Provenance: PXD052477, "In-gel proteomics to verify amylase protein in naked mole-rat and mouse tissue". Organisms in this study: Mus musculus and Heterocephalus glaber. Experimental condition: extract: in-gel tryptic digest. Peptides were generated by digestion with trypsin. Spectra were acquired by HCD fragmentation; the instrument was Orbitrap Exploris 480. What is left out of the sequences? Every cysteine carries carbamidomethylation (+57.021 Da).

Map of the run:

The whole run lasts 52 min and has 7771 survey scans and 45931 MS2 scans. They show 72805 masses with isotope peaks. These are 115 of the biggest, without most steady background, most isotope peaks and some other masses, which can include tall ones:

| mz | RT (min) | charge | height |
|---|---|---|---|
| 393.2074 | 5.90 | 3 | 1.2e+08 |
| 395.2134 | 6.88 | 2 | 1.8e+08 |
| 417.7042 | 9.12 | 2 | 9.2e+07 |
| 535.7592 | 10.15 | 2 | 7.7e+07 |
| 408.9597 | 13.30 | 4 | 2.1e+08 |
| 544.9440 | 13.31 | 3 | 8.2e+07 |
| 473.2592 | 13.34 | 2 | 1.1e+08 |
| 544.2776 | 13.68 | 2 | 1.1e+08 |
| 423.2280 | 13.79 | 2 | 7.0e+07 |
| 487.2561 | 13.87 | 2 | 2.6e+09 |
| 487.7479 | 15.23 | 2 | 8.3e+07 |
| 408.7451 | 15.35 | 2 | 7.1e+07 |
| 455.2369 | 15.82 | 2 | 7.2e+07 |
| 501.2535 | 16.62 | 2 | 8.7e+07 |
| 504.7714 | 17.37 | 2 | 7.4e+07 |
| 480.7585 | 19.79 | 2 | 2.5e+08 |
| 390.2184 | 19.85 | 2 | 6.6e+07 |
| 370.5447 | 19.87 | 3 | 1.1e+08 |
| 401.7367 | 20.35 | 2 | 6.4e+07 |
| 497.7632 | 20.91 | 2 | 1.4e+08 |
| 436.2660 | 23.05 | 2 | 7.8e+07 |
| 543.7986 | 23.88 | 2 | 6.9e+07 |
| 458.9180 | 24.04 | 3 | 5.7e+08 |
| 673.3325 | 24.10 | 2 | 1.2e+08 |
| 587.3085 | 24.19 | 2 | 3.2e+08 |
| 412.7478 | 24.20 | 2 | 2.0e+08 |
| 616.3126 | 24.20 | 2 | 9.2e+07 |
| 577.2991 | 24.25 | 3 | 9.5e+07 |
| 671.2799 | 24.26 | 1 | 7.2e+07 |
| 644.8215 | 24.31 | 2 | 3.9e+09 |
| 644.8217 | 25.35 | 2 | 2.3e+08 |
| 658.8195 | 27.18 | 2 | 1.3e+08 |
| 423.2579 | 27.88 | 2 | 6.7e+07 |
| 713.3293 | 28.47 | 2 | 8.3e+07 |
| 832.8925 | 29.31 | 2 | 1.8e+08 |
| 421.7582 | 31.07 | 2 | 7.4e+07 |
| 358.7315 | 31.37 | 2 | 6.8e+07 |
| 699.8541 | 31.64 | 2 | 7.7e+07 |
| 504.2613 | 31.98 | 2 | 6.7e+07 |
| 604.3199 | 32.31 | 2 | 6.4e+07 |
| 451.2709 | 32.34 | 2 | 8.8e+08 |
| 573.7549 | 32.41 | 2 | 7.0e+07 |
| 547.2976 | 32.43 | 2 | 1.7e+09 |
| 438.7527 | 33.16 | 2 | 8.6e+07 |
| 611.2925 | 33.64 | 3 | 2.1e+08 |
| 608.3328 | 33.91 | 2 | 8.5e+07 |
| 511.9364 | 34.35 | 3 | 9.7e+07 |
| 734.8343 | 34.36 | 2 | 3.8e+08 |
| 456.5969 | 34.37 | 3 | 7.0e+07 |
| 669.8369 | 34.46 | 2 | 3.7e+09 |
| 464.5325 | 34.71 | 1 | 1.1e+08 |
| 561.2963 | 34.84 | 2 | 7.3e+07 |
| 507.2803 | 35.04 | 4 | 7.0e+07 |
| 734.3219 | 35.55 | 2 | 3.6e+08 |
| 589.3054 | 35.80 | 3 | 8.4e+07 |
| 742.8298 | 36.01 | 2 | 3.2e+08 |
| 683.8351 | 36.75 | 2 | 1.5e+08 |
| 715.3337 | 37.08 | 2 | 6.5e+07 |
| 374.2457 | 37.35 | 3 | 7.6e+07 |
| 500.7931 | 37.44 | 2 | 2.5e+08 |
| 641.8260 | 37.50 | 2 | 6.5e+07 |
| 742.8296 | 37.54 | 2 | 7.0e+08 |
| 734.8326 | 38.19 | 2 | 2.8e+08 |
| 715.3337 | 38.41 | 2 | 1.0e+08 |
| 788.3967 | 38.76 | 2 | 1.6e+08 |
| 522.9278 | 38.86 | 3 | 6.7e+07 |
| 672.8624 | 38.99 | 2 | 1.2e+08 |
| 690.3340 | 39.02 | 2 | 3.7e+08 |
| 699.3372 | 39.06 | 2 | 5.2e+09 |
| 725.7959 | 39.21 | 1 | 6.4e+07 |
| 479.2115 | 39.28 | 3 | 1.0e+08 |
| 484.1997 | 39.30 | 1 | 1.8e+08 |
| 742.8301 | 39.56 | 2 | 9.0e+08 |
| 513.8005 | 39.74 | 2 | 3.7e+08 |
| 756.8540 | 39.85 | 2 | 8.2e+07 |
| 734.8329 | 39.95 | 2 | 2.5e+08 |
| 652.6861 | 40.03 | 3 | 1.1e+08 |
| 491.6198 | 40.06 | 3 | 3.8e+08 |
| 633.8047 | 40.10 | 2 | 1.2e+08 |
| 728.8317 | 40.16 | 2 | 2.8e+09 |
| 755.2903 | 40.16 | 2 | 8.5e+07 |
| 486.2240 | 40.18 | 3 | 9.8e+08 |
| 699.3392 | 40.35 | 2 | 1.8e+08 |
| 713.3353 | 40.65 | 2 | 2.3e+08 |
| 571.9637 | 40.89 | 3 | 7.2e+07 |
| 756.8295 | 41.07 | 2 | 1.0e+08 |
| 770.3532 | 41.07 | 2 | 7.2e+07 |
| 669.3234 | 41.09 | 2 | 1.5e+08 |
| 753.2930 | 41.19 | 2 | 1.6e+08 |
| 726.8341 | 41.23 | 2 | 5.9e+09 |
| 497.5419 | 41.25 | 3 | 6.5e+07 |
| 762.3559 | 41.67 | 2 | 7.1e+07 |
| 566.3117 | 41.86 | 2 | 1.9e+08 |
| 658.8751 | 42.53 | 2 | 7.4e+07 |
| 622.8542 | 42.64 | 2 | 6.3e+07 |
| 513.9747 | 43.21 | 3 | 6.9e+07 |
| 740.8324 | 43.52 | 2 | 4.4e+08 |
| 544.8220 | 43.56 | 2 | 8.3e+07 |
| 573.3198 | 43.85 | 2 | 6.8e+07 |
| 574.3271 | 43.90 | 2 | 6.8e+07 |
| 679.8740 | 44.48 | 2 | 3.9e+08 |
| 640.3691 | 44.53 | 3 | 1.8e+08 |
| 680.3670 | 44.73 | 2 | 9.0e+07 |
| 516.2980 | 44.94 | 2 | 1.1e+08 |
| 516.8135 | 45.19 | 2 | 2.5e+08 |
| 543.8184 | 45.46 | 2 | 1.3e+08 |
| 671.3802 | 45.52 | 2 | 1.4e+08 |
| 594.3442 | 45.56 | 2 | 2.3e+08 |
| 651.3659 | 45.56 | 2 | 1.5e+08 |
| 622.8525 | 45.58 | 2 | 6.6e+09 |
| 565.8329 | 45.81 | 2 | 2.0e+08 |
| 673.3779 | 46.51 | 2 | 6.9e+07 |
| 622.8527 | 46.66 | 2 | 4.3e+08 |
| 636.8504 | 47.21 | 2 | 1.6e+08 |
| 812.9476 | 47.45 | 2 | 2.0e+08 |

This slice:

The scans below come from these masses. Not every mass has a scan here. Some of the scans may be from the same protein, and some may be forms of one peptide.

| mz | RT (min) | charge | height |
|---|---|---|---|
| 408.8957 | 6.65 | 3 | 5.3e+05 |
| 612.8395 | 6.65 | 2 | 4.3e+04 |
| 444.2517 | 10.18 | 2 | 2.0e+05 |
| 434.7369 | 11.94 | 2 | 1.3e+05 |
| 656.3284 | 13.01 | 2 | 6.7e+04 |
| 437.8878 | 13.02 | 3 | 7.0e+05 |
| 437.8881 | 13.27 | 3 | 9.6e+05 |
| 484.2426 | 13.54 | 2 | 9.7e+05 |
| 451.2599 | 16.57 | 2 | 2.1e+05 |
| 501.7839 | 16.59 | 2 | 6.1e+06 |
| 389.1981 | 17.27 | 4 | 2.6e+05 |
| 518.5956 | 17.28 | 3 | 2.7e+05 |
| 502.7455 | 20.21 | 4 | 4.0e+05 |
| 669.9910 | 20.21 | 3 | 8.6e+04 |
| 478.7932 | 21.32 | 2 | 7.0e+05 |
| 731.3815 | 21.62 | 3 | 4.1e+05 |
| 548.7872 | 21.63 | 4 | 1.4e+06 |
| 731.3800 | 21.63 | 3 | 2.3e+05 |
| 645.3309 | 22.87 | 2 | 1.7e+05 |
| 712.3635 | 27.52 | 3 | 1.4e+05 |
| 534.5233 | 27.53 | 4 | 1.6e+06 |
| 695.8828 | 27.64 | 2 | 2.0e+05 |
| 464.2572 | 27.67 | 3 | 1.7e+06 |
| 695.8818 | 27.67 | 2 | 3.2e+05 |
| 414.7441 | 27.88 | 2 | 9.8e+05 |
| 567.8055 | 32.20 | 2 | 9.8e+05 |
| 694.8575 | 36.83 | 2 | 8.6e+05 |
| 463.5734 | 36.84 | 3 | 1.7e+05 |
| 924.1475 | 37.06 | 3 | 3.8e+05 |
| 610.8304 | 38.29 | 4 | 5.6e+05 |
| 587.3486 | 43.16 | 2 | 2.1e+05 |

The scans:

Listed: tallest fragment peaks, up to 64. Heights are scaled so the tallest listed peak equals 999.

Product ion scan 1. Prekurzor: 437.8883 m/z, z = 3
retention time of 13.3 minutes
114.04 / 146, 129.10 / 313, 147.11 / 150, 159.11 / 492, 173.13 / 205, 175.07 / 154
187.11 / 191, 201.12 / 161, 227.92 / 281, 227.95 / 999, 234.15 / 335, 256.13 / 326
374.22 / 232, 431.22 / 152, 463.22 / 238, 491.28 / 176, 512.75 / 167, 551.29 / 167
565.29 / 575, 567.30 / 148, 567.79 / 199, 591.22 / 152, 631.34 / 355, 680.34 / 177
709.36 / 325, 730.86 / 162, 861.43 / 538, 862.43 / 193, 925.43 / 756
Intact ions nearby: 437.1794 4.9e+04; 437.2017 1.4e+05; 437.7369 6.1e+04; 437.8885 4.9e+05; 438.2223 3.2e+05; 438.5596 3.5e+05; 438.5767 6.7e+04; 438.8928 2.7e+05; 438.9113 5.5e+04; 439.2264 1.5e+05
Fragment matches:
- 147.11: y1 +K
- 234.15: y2 +S
- 491.28: y4 +KE
- 709.36: y6 +AM[Oxidation]
- 925.43: y8 +SE
- 463.22: y8++
- 512.75: y9++ +V
- 201.12: b2 +IS
- 129.10: y1-H2O
- 861.43: y8-CH4SO
- 431.22: y8-CH4SO++
- 173.13: a2
Best hit: ISSVSEAM[Oxidation]KESK
Reliability: near certain
Alternatives: -

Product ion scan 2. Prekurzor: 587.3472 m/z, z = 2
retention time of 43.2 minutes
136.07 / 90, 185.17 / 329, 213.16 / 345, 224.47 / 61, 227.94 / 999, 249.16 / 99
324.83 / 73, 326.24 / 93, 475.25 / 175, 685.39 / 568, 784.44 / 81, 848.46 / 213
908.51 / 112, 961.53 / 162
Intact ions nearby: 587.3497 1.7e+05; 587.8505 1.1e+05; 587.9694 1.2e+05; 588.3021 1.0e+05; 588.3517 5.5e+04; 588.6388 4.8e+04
Fragment matches:
- 475.25: y4
- 685.39: y6 +PL
- 848.46: y7 +Y
- 961.53: y8 +L
- 213.16: b2 +LV
- 326.24: b3 +L
- 185.17: a2
- 136.07: immonium Y
Best hit: LVLYPLAQEK
Reliability: very likely
Alternatives: -

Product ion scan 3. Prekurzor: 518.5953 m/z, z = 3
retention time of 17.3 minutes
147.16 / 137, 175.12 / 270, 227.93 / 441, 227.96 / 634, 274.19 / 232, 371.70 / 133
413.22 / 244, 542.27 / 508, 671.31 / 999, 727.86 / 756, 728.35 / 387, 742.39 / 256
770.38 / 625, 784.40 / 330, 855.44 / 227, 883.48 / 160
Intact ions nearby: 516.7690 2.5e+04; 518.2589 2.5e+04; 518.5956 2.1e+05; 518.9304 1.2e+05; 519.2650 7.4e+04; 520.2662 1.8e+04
Fragment matches:
- 175.12: y1 +R
- 413.22: y3 +TH
- 542.27: y4 +E
- 671.31: y5 +E
- 784.40: y6 +L
- 855.44: y7 +A
- 727.86: y12++
- 770.38: b7
- 883.48: b8 +L
- 742.39: a7
Best hit: VNEREAALEETHR
Reliability: near certain
Alternatives: -

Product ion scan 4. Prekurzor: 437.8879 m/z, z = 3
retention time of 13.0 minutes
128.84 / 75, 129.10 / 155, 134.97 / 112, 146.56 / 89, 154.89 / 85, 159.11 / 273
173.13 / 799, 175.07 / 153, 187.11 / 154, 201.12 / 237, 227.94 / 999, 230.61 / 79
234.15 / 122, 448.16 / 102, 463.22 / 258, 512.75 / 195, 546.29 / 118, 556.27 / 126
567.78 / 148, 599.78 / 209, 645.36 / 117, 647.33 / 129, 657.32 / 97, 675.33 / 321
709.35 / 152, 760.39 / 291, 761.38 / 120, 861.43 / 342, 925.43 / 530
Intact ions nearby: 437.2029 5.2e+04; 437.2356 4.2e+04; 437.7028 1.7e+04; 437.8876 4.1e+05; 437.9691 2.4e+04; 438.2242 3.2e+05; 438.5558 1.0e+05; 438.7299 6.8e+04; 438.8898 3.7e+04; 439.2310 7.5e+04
Same precursor as scan 1 and at about the same time. Shared peaks include scan 1's b2, y2, y6, y8, y8++ and y9++.
Fragment matches:
- 234.15: y2 +SK
- 709.35: y6
- 925.43: y8 +SE
- 463.22: y8++
- 512.75: y9++ +V
- 556.27: y10++ +S
- 599.78: y11++ +S
- 201.12: b2 +IS
- 129.10: y1-H2O
- 645.36: y6-CH4SO
- 861.43: y8-CH4SO
- 173.13: a2
Best hit: ISSVSEAM[Oxidation]KESK
Reliability: near certain
Alternatives: -

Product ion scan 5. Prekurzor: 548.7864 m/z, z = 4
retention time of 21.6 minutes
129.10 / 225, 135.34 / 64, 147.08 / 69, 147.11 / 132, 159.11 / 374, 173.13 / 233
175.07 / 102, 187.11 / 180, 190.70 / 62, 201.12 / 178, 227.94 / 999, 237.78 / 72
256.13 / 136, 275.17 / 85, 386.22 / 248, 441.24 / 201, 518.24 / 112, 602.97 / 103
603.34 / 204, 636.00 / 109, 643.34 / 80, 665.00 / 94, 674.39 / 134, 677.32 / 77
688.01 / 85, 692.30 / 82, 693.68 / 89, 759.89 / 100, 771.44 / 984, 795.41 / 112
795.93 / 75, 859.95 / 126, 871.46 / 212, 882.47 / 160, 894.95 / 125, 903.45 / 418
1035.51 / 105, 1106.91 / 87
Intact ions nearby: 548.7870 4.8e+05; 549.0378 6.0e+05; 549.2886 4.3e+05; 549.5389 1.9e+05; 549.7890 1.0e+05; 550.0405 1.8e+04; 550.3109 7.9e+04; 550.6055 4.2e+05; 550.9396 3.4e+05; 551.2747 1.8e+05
Relative to scan 1, this peptide measures about 880.47 Da heavier. Shared peaks include scan 1's b2 and y1. Moved by the same mass, divided by the ion's charge: that scan's y8++ to 903.45 (y16++ here).
Fragment matches:
- 147.11: y1 +K
- 275.17: y2 +Q
- 603.34: y5 +SQL
- 674.39: y6 +A
- 771.44: y7 +P
- 386.22: y7++
- 759.89: y13++
- 795.41: y14++ +A
- 859.95: y15++ +E
- 903.45: y16++ +S
- 693.68: y19+++ +SSV
- 201.12: b2 +IS
- 129.10: y1-H2O
- 882.47: y8-NH3
- 441.24: y8-H2O++
- 871.46: y16-CH4SO++
- 894.95: y16-NH3++
- 173.13: a2
- 159.11: int. SV-CO
- 175.07: int. SS
- 187.11: int. SV
- 256.13: int. PAS
Best hit: ISSVSEAM[Oxidation]KESKQPASQLQK
Reliability: near certain
Alternatives: -

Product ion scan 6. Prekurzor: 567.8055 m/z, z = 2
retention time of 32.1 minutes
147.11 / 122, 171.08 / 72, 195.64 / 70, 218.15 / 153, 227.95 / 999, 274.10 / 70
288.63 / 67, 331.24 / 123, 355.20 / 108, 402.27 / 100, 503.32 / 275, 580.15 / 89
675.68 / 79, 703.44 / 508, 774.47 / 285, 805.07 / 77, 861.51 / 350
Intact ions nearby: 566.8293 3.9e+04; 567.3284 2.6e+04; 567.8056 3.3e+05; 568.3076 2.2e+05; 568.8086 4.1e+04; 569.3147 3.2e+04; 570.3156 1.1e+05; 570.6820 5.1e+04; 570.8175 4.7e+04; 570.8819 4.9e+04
Fragment matches:
- 147.11: y1 +K
- 218.15: y2 +A
- 331.24: y3 +L
- 402.27: y4 +A
- 503.32: y5 +T
- 703.44: y7 +SI
- 774.47: y8 +A
- 274.10: b3 +GDT
Best hit: GDTSASITALAK
Reliability: near certain
Alternatives: -

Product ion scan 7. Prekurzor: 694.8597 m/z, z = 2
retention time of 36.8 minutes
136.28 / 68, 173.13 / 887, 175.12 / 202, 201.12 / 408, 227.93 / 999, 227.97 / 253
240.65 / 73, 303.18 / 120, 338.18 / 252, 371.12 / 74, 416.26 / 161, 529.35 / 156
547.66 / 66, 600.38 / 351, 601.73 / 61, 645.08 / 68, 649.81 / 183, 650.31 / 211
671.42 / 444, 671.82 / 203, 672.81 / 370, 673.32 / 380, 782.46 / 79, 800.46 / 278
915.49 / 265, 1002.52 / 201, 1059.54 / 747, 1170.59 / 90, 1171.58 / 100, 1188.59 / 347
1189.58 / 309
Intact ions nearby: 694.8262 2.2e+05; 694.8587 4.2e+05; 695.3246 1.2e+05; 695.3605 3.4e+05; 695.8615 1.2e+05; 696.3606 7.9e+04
Fragment matches:
- 175.12: y1 +R
- 303.18: y2 +Q
- 416.26: y3 +L
- 529.35: y4 +L
- 600.38: y5 +A
- 671.42: y6 +A
- 800.46: y7 +E
- 915.49: y8 +D
- 1002.52: y9 +S
- 1059.54: y10 +G
- 1188.59: y11 +E
- 201.12: b2 +SL
- 782.46: y7-H2O
- 1170.59: y11-H2O
- 1171.58: y11-NH3
- 173.13: a2
Best hit: SLEGSDEAALLQR
Reliability: very likely
Alternatives: -

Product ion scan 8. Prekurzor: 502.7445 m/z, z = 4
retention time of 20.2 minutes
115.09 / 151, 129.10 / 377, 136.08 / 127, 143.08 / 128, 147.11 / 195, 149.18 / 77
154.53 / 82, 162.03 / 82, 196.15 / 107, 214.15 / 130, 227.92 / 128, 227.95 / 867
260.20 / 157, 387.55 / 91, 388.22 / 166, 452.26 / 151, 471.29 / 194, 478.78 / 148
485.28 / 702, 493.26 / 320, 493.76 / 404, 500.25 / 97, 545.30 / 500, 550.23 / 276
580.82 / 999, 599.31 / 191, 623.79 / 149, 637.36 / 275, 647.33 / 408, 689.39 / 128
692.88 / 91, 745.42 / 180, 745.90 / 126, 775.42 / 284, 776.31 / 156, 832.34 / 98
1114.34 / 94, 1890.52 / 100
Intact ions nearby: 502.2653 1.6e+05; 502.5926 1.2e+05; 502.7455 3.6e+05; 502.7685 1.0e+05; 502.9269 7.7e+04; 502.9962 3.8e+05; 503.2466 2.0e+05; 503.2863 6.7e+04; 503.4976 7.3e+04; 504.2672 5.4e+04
Fragment matches:
- 647.33: y5
- 775.42: y6 +K
- 388.22: y6++
- 452.26: y7++ +K
- 545.30: y9++ +GE
- 580.82: y10++ +A
- 387.55: y10+++
- 637.36: y11++ +I
- 143.08: b2 +AA
- 115.09: a2
Best hit: AAM[Oxidation]DNSEIAGEKKSAQWR
Reliability: very likely
Alternatives: -

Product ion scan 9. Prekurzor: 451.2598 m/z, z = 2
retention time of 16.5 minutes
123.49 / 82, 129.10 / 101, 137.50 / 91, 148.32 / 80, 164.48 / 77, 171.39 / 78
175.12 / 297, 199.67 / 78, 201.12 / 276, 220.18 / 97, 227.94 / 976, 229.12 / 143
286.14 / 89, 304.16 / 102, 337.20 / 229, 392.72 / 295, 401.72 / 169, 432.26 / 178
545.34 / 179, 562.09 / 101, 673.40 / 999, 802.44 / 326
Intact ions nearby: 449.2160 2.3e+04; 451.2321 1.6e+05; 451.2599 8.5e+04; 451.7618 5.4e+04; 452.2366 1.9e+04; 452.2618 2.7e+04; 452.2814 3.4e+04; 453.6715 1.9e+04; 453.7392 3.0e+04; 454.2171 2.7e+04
Fragment matches:
- 175.12: y1 +R
- 304.16: y2 +E
- 432.26: y3 +K
- 545.34: y4 +L
- 673.40: y6 +GA
- 337.20: y6++
- 802.44: y7 +E
- 401.72: y7++
- 229.12: b2 +VE
- 286.14: b3 +G
- 392.72: y7-H2O++
- 201.12: a2
Best hit: VEGALKER
Reliability: near certain
Alternatives: -

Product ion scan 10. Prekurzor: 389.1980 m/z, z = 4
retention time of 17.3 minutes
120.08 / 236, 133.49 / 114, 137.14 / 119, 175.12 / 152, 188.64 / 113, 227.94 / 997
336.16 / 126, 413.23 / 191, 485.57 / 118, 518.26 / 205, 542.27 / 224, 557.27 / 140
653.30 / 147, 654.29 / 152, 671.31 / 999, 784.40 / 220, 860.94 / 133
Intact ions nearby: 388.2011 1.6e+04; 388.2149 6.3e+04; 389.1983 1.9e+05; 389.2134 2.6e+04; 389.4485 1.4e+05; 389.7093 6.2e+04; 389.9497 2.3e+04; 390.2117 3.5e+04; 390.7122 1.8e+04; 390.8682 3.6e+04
The same neutral mass as scan 3, at another charge and at about the same time. The peaks in common include that scan's y1, y3, y4, y5 and y6.
Fragment matches:
- 175.12: y1 +R
- 413.23: y3 +TH
- 542.27: y4 +E
- 671.31: y5 +E
- 336.16: y5++
- 784.40: y6 +L
- 485.57: y12+++
- 653.30: y5-H2O
- 654.29: y5-NH3
Best hit: VNEREAALEETHR
Reliability: near certain
Alternatives: -

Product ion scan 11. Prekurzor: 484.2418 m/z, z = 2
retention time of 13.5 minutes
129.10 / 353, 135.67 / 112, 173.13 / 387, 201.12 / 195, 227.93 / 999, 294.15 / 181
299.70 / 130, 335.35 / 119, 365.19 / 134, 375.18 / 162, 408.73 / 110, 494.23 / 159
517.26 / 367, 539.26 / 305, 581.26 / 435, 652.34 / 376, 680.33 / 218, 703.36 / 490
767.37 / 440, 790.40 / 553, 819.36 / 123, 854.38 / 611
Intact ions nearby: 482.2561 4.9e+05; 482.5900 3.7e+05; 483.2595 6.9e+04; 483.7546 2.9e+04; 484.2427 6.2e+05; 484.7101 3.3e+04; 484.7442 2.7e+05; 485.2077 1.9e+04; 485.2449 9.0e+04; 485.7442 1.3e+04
Relative to scan 4, this peptide measures about 344.17 Da lighter. Recurring here: scan 4's b2. Moved by the same mass: that scan's y6 to 365.19 (y3 here), y8 to 581.26 (y5 here).
Fragment matches:
- 294.15: y2 +M[Oxidation]K
- 365.19: y3 +A
- 494.23: y4 +E
- 581.26: y5 +S
- 680.33: y6 +V
- 767.37: y7 +S
- 854.38: y8 +S
- 201.12: b2 +IS
- 129.10: y1-H2O
- 517.26: y5-CH4SO
- 703.36: y7-CH4SO
- 375.18: y7-H2O++
- 790.40: y8-CH4SO
- 173.13: a2
Best hit: ISSVSEAM[Oxidation]K
Reliability: near certain
Alternatives: -

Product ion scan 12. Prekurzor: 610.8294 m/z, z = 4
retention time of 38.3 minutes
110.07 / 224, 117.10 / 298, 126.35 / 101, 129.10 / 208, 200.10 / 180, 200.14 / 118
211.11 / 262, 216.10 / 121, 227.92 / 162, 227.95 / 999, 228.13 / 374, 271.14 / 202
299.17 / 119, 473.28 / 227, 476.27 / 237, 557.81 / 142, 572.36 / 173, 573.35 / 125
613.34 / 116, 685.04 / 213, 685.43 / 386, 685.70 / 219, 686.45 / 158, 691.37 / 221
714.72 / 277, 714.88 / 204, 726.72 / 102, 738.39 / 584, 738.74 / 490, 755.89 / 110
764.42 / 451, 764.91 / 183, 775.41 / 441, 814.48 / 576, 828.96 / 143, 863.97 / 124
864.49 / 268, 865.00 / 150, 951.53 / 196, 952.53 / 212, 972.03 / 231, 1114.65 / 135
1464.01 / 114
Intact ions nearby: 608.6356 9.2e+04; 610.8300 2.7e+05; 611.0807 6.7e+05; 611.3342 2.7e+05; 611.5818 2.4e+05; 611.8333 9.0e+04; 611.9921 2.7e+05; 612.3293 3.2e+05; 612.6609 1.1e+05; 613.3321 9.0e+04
Fragment matches:
- 473.28: y4
- 572.36: y5 +V
- 685.43: y6 +L
- 814.48: y7 +E
- 951.53: y8 +H
- 476.27: y8++
- 557.81: y9++ +Y
- 714.88: y12++ +VSQ
- 764.42: y13++ +V
- 863.97: y15++ +AK
- 972.03: y17++ +SE
- 714.72: y19+++ +AQ
- 738.39: y20+++ +A
- 228.13: b2 +VQ
- 299.17: b3 +A
- 211.11: b2-NH3
- 200.14: a2
- 200.10: int. QA
- 216.10: int. QS
- 271.14: int. QAA
- 110.07: immonium H
- 952.53: y8 isotope
Best hit: VQAAQSEAKVVSQYHELVVQAR
Reliability: near certain
Alternatives: -

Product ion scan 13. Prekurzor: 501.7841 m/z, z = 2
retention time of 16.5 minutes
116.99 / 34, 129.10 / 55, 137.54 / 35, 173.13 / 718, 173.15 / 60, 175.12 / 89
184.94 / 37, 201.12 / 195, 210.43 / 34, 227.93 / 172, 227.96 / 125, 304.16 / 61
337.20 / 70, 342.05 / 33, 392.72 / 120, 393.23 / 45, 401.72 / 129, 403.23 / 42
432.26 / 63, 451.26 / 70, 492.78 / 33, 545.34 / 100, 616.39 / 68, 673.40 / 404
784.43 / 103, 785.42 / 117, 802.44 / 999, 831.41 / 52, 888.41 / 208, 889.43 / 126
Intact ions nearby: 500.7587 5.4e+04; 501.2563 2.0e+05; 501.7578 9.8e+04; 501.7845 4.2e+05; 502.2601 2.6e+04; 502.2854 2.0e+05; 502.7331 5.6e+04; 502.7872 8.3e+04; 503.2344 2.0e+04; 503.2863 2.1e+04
Compared with scan 9, this peptide measures about 101.05 Da heavier. The two peak together, so the shorter may have broken off the longer in the ion source. Recurring here: scan 9's y1, y2, y3, y4, y6, y6++, y7 and y7++.
Fragment matches:
- 175.12: y1 +R
- 304.16: y2 +E
- 432.26: y3 +K
- 545.34: y4 +L
- 673.40: y6 +GA
- 337.20: y6++
- 802.44: y7 +E
- 401.72: y7++
- 451.26: y8++ +V
- 201.12: b2 +TV
- 784.43: y7-H2O
- 785.42: y7-NH3
- 392.72: y7-H2O++
- 173.13: a2
- 492.78: p-H2O++
Best hit: TVEGALKER
Reliability: near certain
Alternatives: -

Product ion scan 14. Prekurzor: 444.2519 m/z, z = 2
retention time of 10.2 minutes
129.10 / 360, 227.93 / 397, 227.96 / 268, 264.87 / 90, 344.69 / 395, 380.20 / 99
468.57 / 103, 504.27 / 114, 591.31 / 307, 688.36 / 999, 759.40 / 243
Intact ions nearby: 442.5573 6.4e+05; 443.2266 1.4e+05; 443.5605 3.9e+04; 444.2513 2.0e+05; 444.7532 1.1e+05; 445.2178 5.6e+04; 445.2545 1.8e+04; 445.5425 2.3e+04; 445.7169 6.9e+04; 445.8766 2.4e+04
Fragment matches:
- 504.27: y4
- 591.31: y5 +S
- 688.36: y6 +P
- 344.69: y6++
- 759.40: y7 +A
- 380.20: y7++
Best hit: KAPSEISR
Reliability: near certain
Alternatives: -

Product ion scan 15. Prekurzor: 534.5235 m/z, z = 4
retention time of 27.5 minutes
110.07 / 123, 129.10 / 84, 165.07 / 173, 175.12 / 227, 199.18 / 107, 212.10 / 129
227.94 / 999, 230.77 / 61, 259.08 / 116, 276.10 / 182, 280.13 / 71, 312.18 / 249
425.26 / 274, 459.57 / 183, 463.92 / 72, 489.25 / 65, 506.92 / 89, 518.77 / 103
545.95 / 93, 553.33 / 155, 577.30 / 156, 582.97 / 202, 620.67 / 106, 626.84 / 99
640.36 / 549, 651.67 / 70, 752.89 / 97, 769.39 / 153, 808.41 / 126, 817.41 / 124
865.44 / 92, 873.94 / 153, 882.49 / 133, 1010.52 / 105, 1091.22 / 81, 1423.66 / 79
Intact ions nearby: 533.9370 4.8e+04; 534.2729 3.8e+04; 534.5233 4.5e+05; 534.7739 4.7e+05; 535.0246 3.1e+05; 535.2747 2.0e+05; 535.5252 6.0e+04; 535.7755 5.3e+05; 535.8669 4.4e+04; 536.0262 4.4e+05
Fragment matches:
- 175.12: y1 +R
- 312.18: y2 +H
- 425.26: y3 +L
- 553.33: y4 +Q
- 640.36: y5 +S
- 769.39: y6 +E
- 882.49: y7 +L
- 626.84: y10++ +NKQ
- 463.92: y11+++ +H
- 752.89: y12++ +D
- 817.41: y13++ +E
- 873.94: y14++ +L
- 582.97: y14+++
- 620.67: y15+++ +I
- 276.10: b2 +M[Oxidation]Q
- 865.44: y7-NH3
- 808.41: y13-H2O++
- 212.10: b2-CH4SO
- 259.08: b2-NH3
- 110.07: immonium H
Best hit: M[Oxidation]QILEDHNKQLESQLHR
Reliability: near certain
Alternatives: -

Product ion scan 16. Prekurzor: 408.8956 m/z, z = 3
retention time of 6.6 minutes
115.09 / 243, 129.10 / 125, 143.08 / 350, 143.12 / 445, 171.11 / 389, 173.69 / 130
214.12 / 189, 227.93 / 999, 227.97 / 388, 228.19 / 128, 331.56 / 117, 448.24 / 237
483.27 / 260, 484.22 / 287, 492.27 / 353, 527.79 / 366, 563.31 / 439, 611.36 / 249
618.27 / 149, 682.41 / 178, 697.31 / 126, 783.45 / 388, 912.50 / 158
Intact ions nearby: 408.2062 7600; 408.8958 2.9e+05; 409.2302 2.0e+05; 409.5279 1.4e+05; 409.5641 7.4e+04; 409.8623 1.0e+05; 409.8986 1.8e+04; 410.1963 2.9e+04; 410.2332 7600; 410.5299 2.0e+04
Fragment matches:
- 483.27: y4
- 611.36: y5 +K
- 682.41: y6 +A
- 783.45: y7 +T
- 912.50: y8 +E
- 492.27: y9++ +A
- 527.79: y10++ +A
- 563.31: y11++ +A
- 171.11: b2 +VA
- 129.10: y1-H2O
- 448.24: y8-NH3++
- 143.12: a2
- 115.09: int. AA-CO
- 143.08: int. AA
- 214.12: int. AAA
Best hit: VAAAETAKHQAK
Reliability: near certain
Alternatives: -

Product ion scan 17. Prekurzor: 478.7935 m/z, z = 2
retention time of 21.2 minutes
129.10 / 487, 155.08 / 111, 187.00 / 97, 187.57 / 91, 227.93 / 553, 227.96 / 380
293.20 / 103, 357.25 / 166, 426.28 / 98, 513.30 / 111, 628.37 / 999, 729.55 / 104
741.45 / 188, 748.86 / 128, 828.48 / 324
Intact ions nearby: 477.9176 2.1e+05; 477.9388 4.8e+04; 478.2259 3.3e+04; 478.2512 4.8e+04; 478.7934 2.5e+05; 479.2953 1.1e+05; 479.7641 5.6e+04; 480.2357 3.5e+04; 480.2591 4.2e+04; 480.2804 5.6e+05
Fragment matches:
- 357.25: y3 +PLK
- 628.37: y6 +PSS
- 741.45: y7 +I
- 828.48: y8 +S
- 513.30: b5
- 129.10: y1-H2O
Best hit: KSIPSSPLK
Reliability: near certain
Alternatives: -

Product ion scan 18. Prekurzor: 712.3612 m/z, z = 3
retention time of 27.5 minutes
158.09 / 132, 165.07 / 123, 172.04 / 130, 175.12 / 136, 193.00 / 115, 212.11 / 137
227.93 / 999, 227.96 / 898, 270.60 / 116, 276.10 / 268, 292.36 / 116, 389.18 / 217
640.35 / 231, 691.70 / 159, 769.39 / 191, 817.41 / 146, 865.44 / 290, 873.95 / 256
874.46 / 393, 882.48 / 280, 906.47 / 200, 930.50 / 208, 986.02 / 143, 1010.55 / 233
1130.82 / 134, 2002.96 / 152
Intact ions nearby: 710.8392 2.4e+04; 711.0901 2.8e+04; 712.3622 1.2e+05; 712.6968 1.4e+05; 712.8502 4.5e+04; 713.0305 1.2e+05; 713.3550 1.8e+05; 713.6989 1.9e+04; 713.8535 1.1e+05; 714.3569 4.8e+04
The same neutral mass as scan 15, in a different charge state and at about the same time. The peaks in common include that scan's b2, y1, y5, y6, y7, y13++ and y14++.
Fragment matches:
- 175.12: y1 +R
- 640.35: y5
- 769.39: y6 +E
- 882.48: y7 +L
- 1010.55: y8 +Q
- 817.41: y13++
- 873.95: y14++ +L
- 930.50: y15++ +I
- 276.10: b2 +M[Oxidation]Q
- 389.18: b3 +I
- 158.09: y1-NH3
- 865.44: y7-NH3
- 986.02: y16-NH3++
- 212.11: b2-CH4SO
- 874.46: y14++ isotope
Best hit: M[Oxidation]QILEDHNKQLESQLHR
Reliability: near certain
Alternatives: -

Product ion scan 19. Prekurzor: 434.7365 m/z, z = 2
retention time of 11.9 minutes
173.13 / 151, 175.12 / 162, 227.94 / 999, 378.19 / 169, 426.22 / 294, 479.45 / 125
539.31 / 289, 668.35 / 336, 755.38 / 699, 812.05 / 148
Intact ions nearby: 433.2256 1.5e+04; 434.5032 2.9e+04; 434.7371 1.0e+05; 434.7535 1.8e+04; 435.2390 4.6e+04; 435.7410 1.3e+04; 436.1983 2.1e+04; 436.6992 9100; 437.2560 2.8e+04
Fragment matches:
- 175.12: y1 +R
- 426.22: y3 +NH
- 539.31: y4 +L
- 668.35: y5 +E
- 755.38: y6 +S
- 378.19: y6++
- 173.13: a2
Best hit: ISELNHR
Reliability: near certain
Alternatives: -

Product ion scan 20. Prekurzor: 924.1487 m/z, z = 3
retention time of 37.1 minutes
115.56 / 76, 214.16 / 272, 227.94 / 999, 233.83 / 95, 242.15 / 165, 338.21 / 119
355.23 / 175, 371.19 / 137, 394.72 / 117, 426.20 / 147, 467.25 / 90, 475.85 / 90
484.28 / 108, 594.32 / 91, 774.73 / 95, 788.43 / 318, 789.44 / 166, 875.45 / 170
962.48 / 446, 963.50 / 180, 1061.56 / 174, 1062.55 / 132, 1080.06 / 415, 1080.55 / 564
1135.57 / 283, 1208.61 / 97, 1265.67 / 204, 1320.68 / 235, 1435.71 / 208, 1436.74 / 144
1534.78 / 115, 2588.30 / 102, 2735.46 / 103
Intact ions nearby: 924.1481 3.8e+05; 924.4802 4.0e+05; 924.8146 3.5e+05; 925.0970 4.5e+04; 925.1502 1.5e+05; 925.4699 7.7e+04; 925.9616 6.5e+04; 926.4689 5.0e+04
Fragment matches:
- 788.43: y7
- 394.72: y7++
- 875.45: y8 +S
- 962.48: y9 +S
- 1061.56: y10 +V
- 1320.68: y13 +GTT
- 1435.71: y14 +N[Deamidated]
- 1534.78: y15 +V
- 1080.06: y21++
- 1208.61: y23++ +EQ
- 242.15: b2 +QL
- 355.23: b3 +L
- 484.28: b4 +E
- 1135.57: y22-NH3++
- 338.21: b3-NH3
- 467.25: b4-NH3
- 594.32: b5-H2O
- 214.16: a2
- 371.19: int. LEQ
- 426.20: int. PQAE
Best hit: QLLEQPQAEAKVN[Deamidated]GTTVSSPSTSLQR
Reliability: very likely
Alternatives: -

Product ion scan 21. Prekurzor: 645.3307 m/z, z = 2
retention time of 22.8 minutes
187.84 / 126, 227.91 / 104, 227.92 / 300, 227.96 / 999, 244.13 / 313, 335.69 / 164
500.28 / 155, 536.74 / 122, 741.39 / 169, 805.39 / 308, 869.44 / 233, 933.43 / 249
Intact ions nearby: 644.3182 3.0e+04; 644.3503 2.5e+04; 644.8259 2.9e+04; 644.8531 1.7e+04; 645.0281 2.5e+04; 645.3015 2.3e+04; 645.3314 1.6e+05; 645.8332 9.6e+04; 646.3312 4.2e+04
Fragment matches:
- 500.28: y4
- 805.39: y7 +SAM[Oxidation]
- 933.43: y8 +Q
- 244.13: b3 +TAA
- 741.39: y7-CH4SO
- 869.44: y8-CH4SO
Best hit: TAALQSAM[Oxidation]PVER
Reliability: very likely
Alternatives: -

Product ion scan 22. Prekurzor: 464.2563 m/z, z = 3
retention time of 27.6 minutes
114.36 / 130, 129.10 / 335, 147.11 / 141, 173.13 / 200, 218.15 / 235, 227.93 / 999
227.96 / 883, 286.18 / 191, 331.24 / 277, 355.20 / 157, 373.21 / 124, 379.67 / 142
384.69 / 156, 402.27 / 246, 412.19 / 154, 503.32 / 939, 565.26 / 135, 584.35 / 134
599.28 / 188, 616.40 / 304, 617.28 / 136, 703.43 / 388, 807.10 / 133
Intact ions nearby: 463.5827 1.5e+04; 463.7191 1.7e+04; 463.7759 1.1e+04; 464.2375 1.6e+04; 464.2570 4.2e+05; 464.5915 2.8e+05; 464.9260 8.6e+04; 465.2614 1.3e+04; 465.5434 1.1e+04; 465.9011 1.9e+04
Against scan 6, this peptide measures about 256.15 Da heavier. Recurring here: scan 6's y1, y2, y3, y4, y5 and y7.
Fragment matches:
- 147.11: y1 +K
- 218.15: y2 +A
- 331.24: y3 +L
- 402.27: y4 +A
- 503.32: y5 +T
- 616.40: y6 +I
- 703.43: y7 +S
- 617.28: b6
- 129.10: y1-H2O
- 412.19: b4-NH3
- 599.28: b6-H2O
- 379.67: b8-NH3++
- 286.18: int. ITA
- 373.21: int. ASIT
Best hit: QKGDTSASITALAK
Reliability: near certain
Alternatives: -

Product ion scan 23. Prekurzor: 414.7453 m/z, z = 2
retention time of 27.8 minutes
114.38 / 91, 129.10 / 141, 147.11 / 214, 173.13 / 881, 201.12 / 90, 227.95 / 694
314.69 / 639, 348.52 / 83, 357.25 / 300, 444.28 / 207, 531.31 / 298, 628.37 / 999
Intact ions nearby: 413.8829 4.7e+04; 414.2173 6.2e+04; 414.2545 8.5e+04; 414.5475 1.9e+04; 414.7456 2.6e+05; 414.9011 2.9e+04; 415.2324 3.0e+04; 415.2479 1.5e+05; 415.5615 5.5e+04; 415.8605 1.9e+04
Fragment matches:
- 147.11: y1 +K
- 357.25: y3 +PL
- 444.28: y4 +S
- 531.31: y5 +S
- 628.37: y6 +P
- 314.69: y6++
- 201.12: b2 +SI
- 129.10: y1-H2O
- 173.13: a2
Best hit: SIPSSPLK
Reliability: near certain
Alternatives: -

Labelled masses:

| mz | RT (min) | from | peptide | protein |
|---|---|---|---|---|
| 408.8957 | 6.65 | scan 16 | VAAAETAKHQAK | Dmd |
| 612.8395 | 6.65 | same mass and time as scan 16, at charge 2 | VAAAETAKHQAK | Dmd |
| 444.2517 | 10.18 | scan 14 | KAPSEISR | Dmd |
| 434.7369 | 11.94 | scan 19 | ISELNHR | Dmd |
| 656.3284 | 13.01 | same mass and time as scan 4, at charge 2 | ISSVSEAM[Oxidation]KESK | Immt |
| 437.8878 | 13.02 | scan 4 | ISSVSEAM[Oxidation]KESK | Immt |
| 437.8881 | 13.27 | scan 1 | ISSVSEAM[Oxidation]KESK | Immt |
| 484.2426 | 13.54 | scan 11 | ISSVSEAM[Oxidation]K | Immt |
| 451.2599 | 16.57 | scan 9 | VEGALKER | Immt |
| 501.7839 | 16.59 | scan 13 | TVEGALKER | Immt |
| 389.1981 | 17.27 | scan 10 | VNEREAALEETHR | Dmd |
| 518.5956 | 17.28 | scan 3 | VNEREAALEETHR | Dmd |
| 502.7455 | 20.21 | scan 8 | AAM[Oxidation]DNSEIAGEKKSAQWR | Immt |
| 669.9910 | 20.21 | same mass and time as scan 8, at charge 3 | AAM[Oxidation]DNSEIAGEKKSAQWR | Immt |
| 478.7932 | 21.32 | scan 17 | KSIPSSPLK | Immt |
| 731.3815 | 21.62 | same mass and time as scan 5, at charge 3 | ISSVSEAM[Oxidation]KESKQPASQLQK | Immt |
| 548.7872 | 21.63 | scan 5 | ISSVSEAM[Oxidation]KESKQPASQLQK | Immt |
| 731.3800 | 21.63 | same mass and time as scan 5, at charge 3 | ISSVSEAM[Oxidation]KESKQPASQLQK | Immt |
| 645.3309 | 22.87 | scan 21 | TAALQSAM[Oxidation]PVER | Dmd |
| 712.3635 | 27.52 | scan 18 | M[Oxidation]QILEDHNKQLESQLHR | Dmd |
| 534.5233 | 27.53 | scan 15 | M[Oxidation]QILEDHNKQLESQLHR | Dmd |
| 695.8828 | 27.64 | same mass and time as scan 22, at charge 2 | QKGDTSASITALAK | Immt |
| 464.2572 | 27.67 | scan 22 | QKGDTSASITALAK | Immt |
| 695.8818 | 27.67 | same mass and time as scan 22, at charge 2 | QKGDTSASITALAK | Immt |
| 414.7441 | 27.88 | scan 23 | SIPSSPLK | Immt |
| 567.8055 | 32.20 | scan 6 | GDTSASITALAK | Immt |
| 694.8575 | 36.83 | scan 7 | SLEGSDEAALLQR | Dmd |
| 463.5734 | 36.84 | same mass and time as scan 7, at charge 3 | SLEGSDEAALLQR | Dmd |
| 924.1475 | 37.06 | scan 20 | QLLEQPQAEAKVN[Deamidated]GTTVSSPSTSLQR | Dmd |
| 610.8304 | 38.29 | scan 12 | VQAAQSEAKVVSQYHELVVQAR | Immt |
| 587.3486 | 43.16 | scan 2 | LVLYPLAQEK | 2',5'-phosphodiesterase 12 (G5BE70) |

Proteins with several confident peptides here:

- Scans 1, 4, 5, 6, 8, 9, 11, 12, 13, 17, 22 and 23: 11 peptides of MICOS complex subunit MIC60 (Immt, A0AAX6P6M9, Heterocephalus glaber). These scans cover residues 114-156, 192-218 and 279-300 of its 692 residues.
- Scans 3, 7, 10, 14, 15, 16, 18, 19, 20 and 21: 8 peptides of Dystrophin (Dmd, A0AAX6PFF6, Heterocephalus glaber). These scans cover residues 1048-1055, 1796-1802, 2099-2110, 2709-2721, 2797-2809, 3333-3344, 3608-3624 and 3627-3652 of its 3717 residues.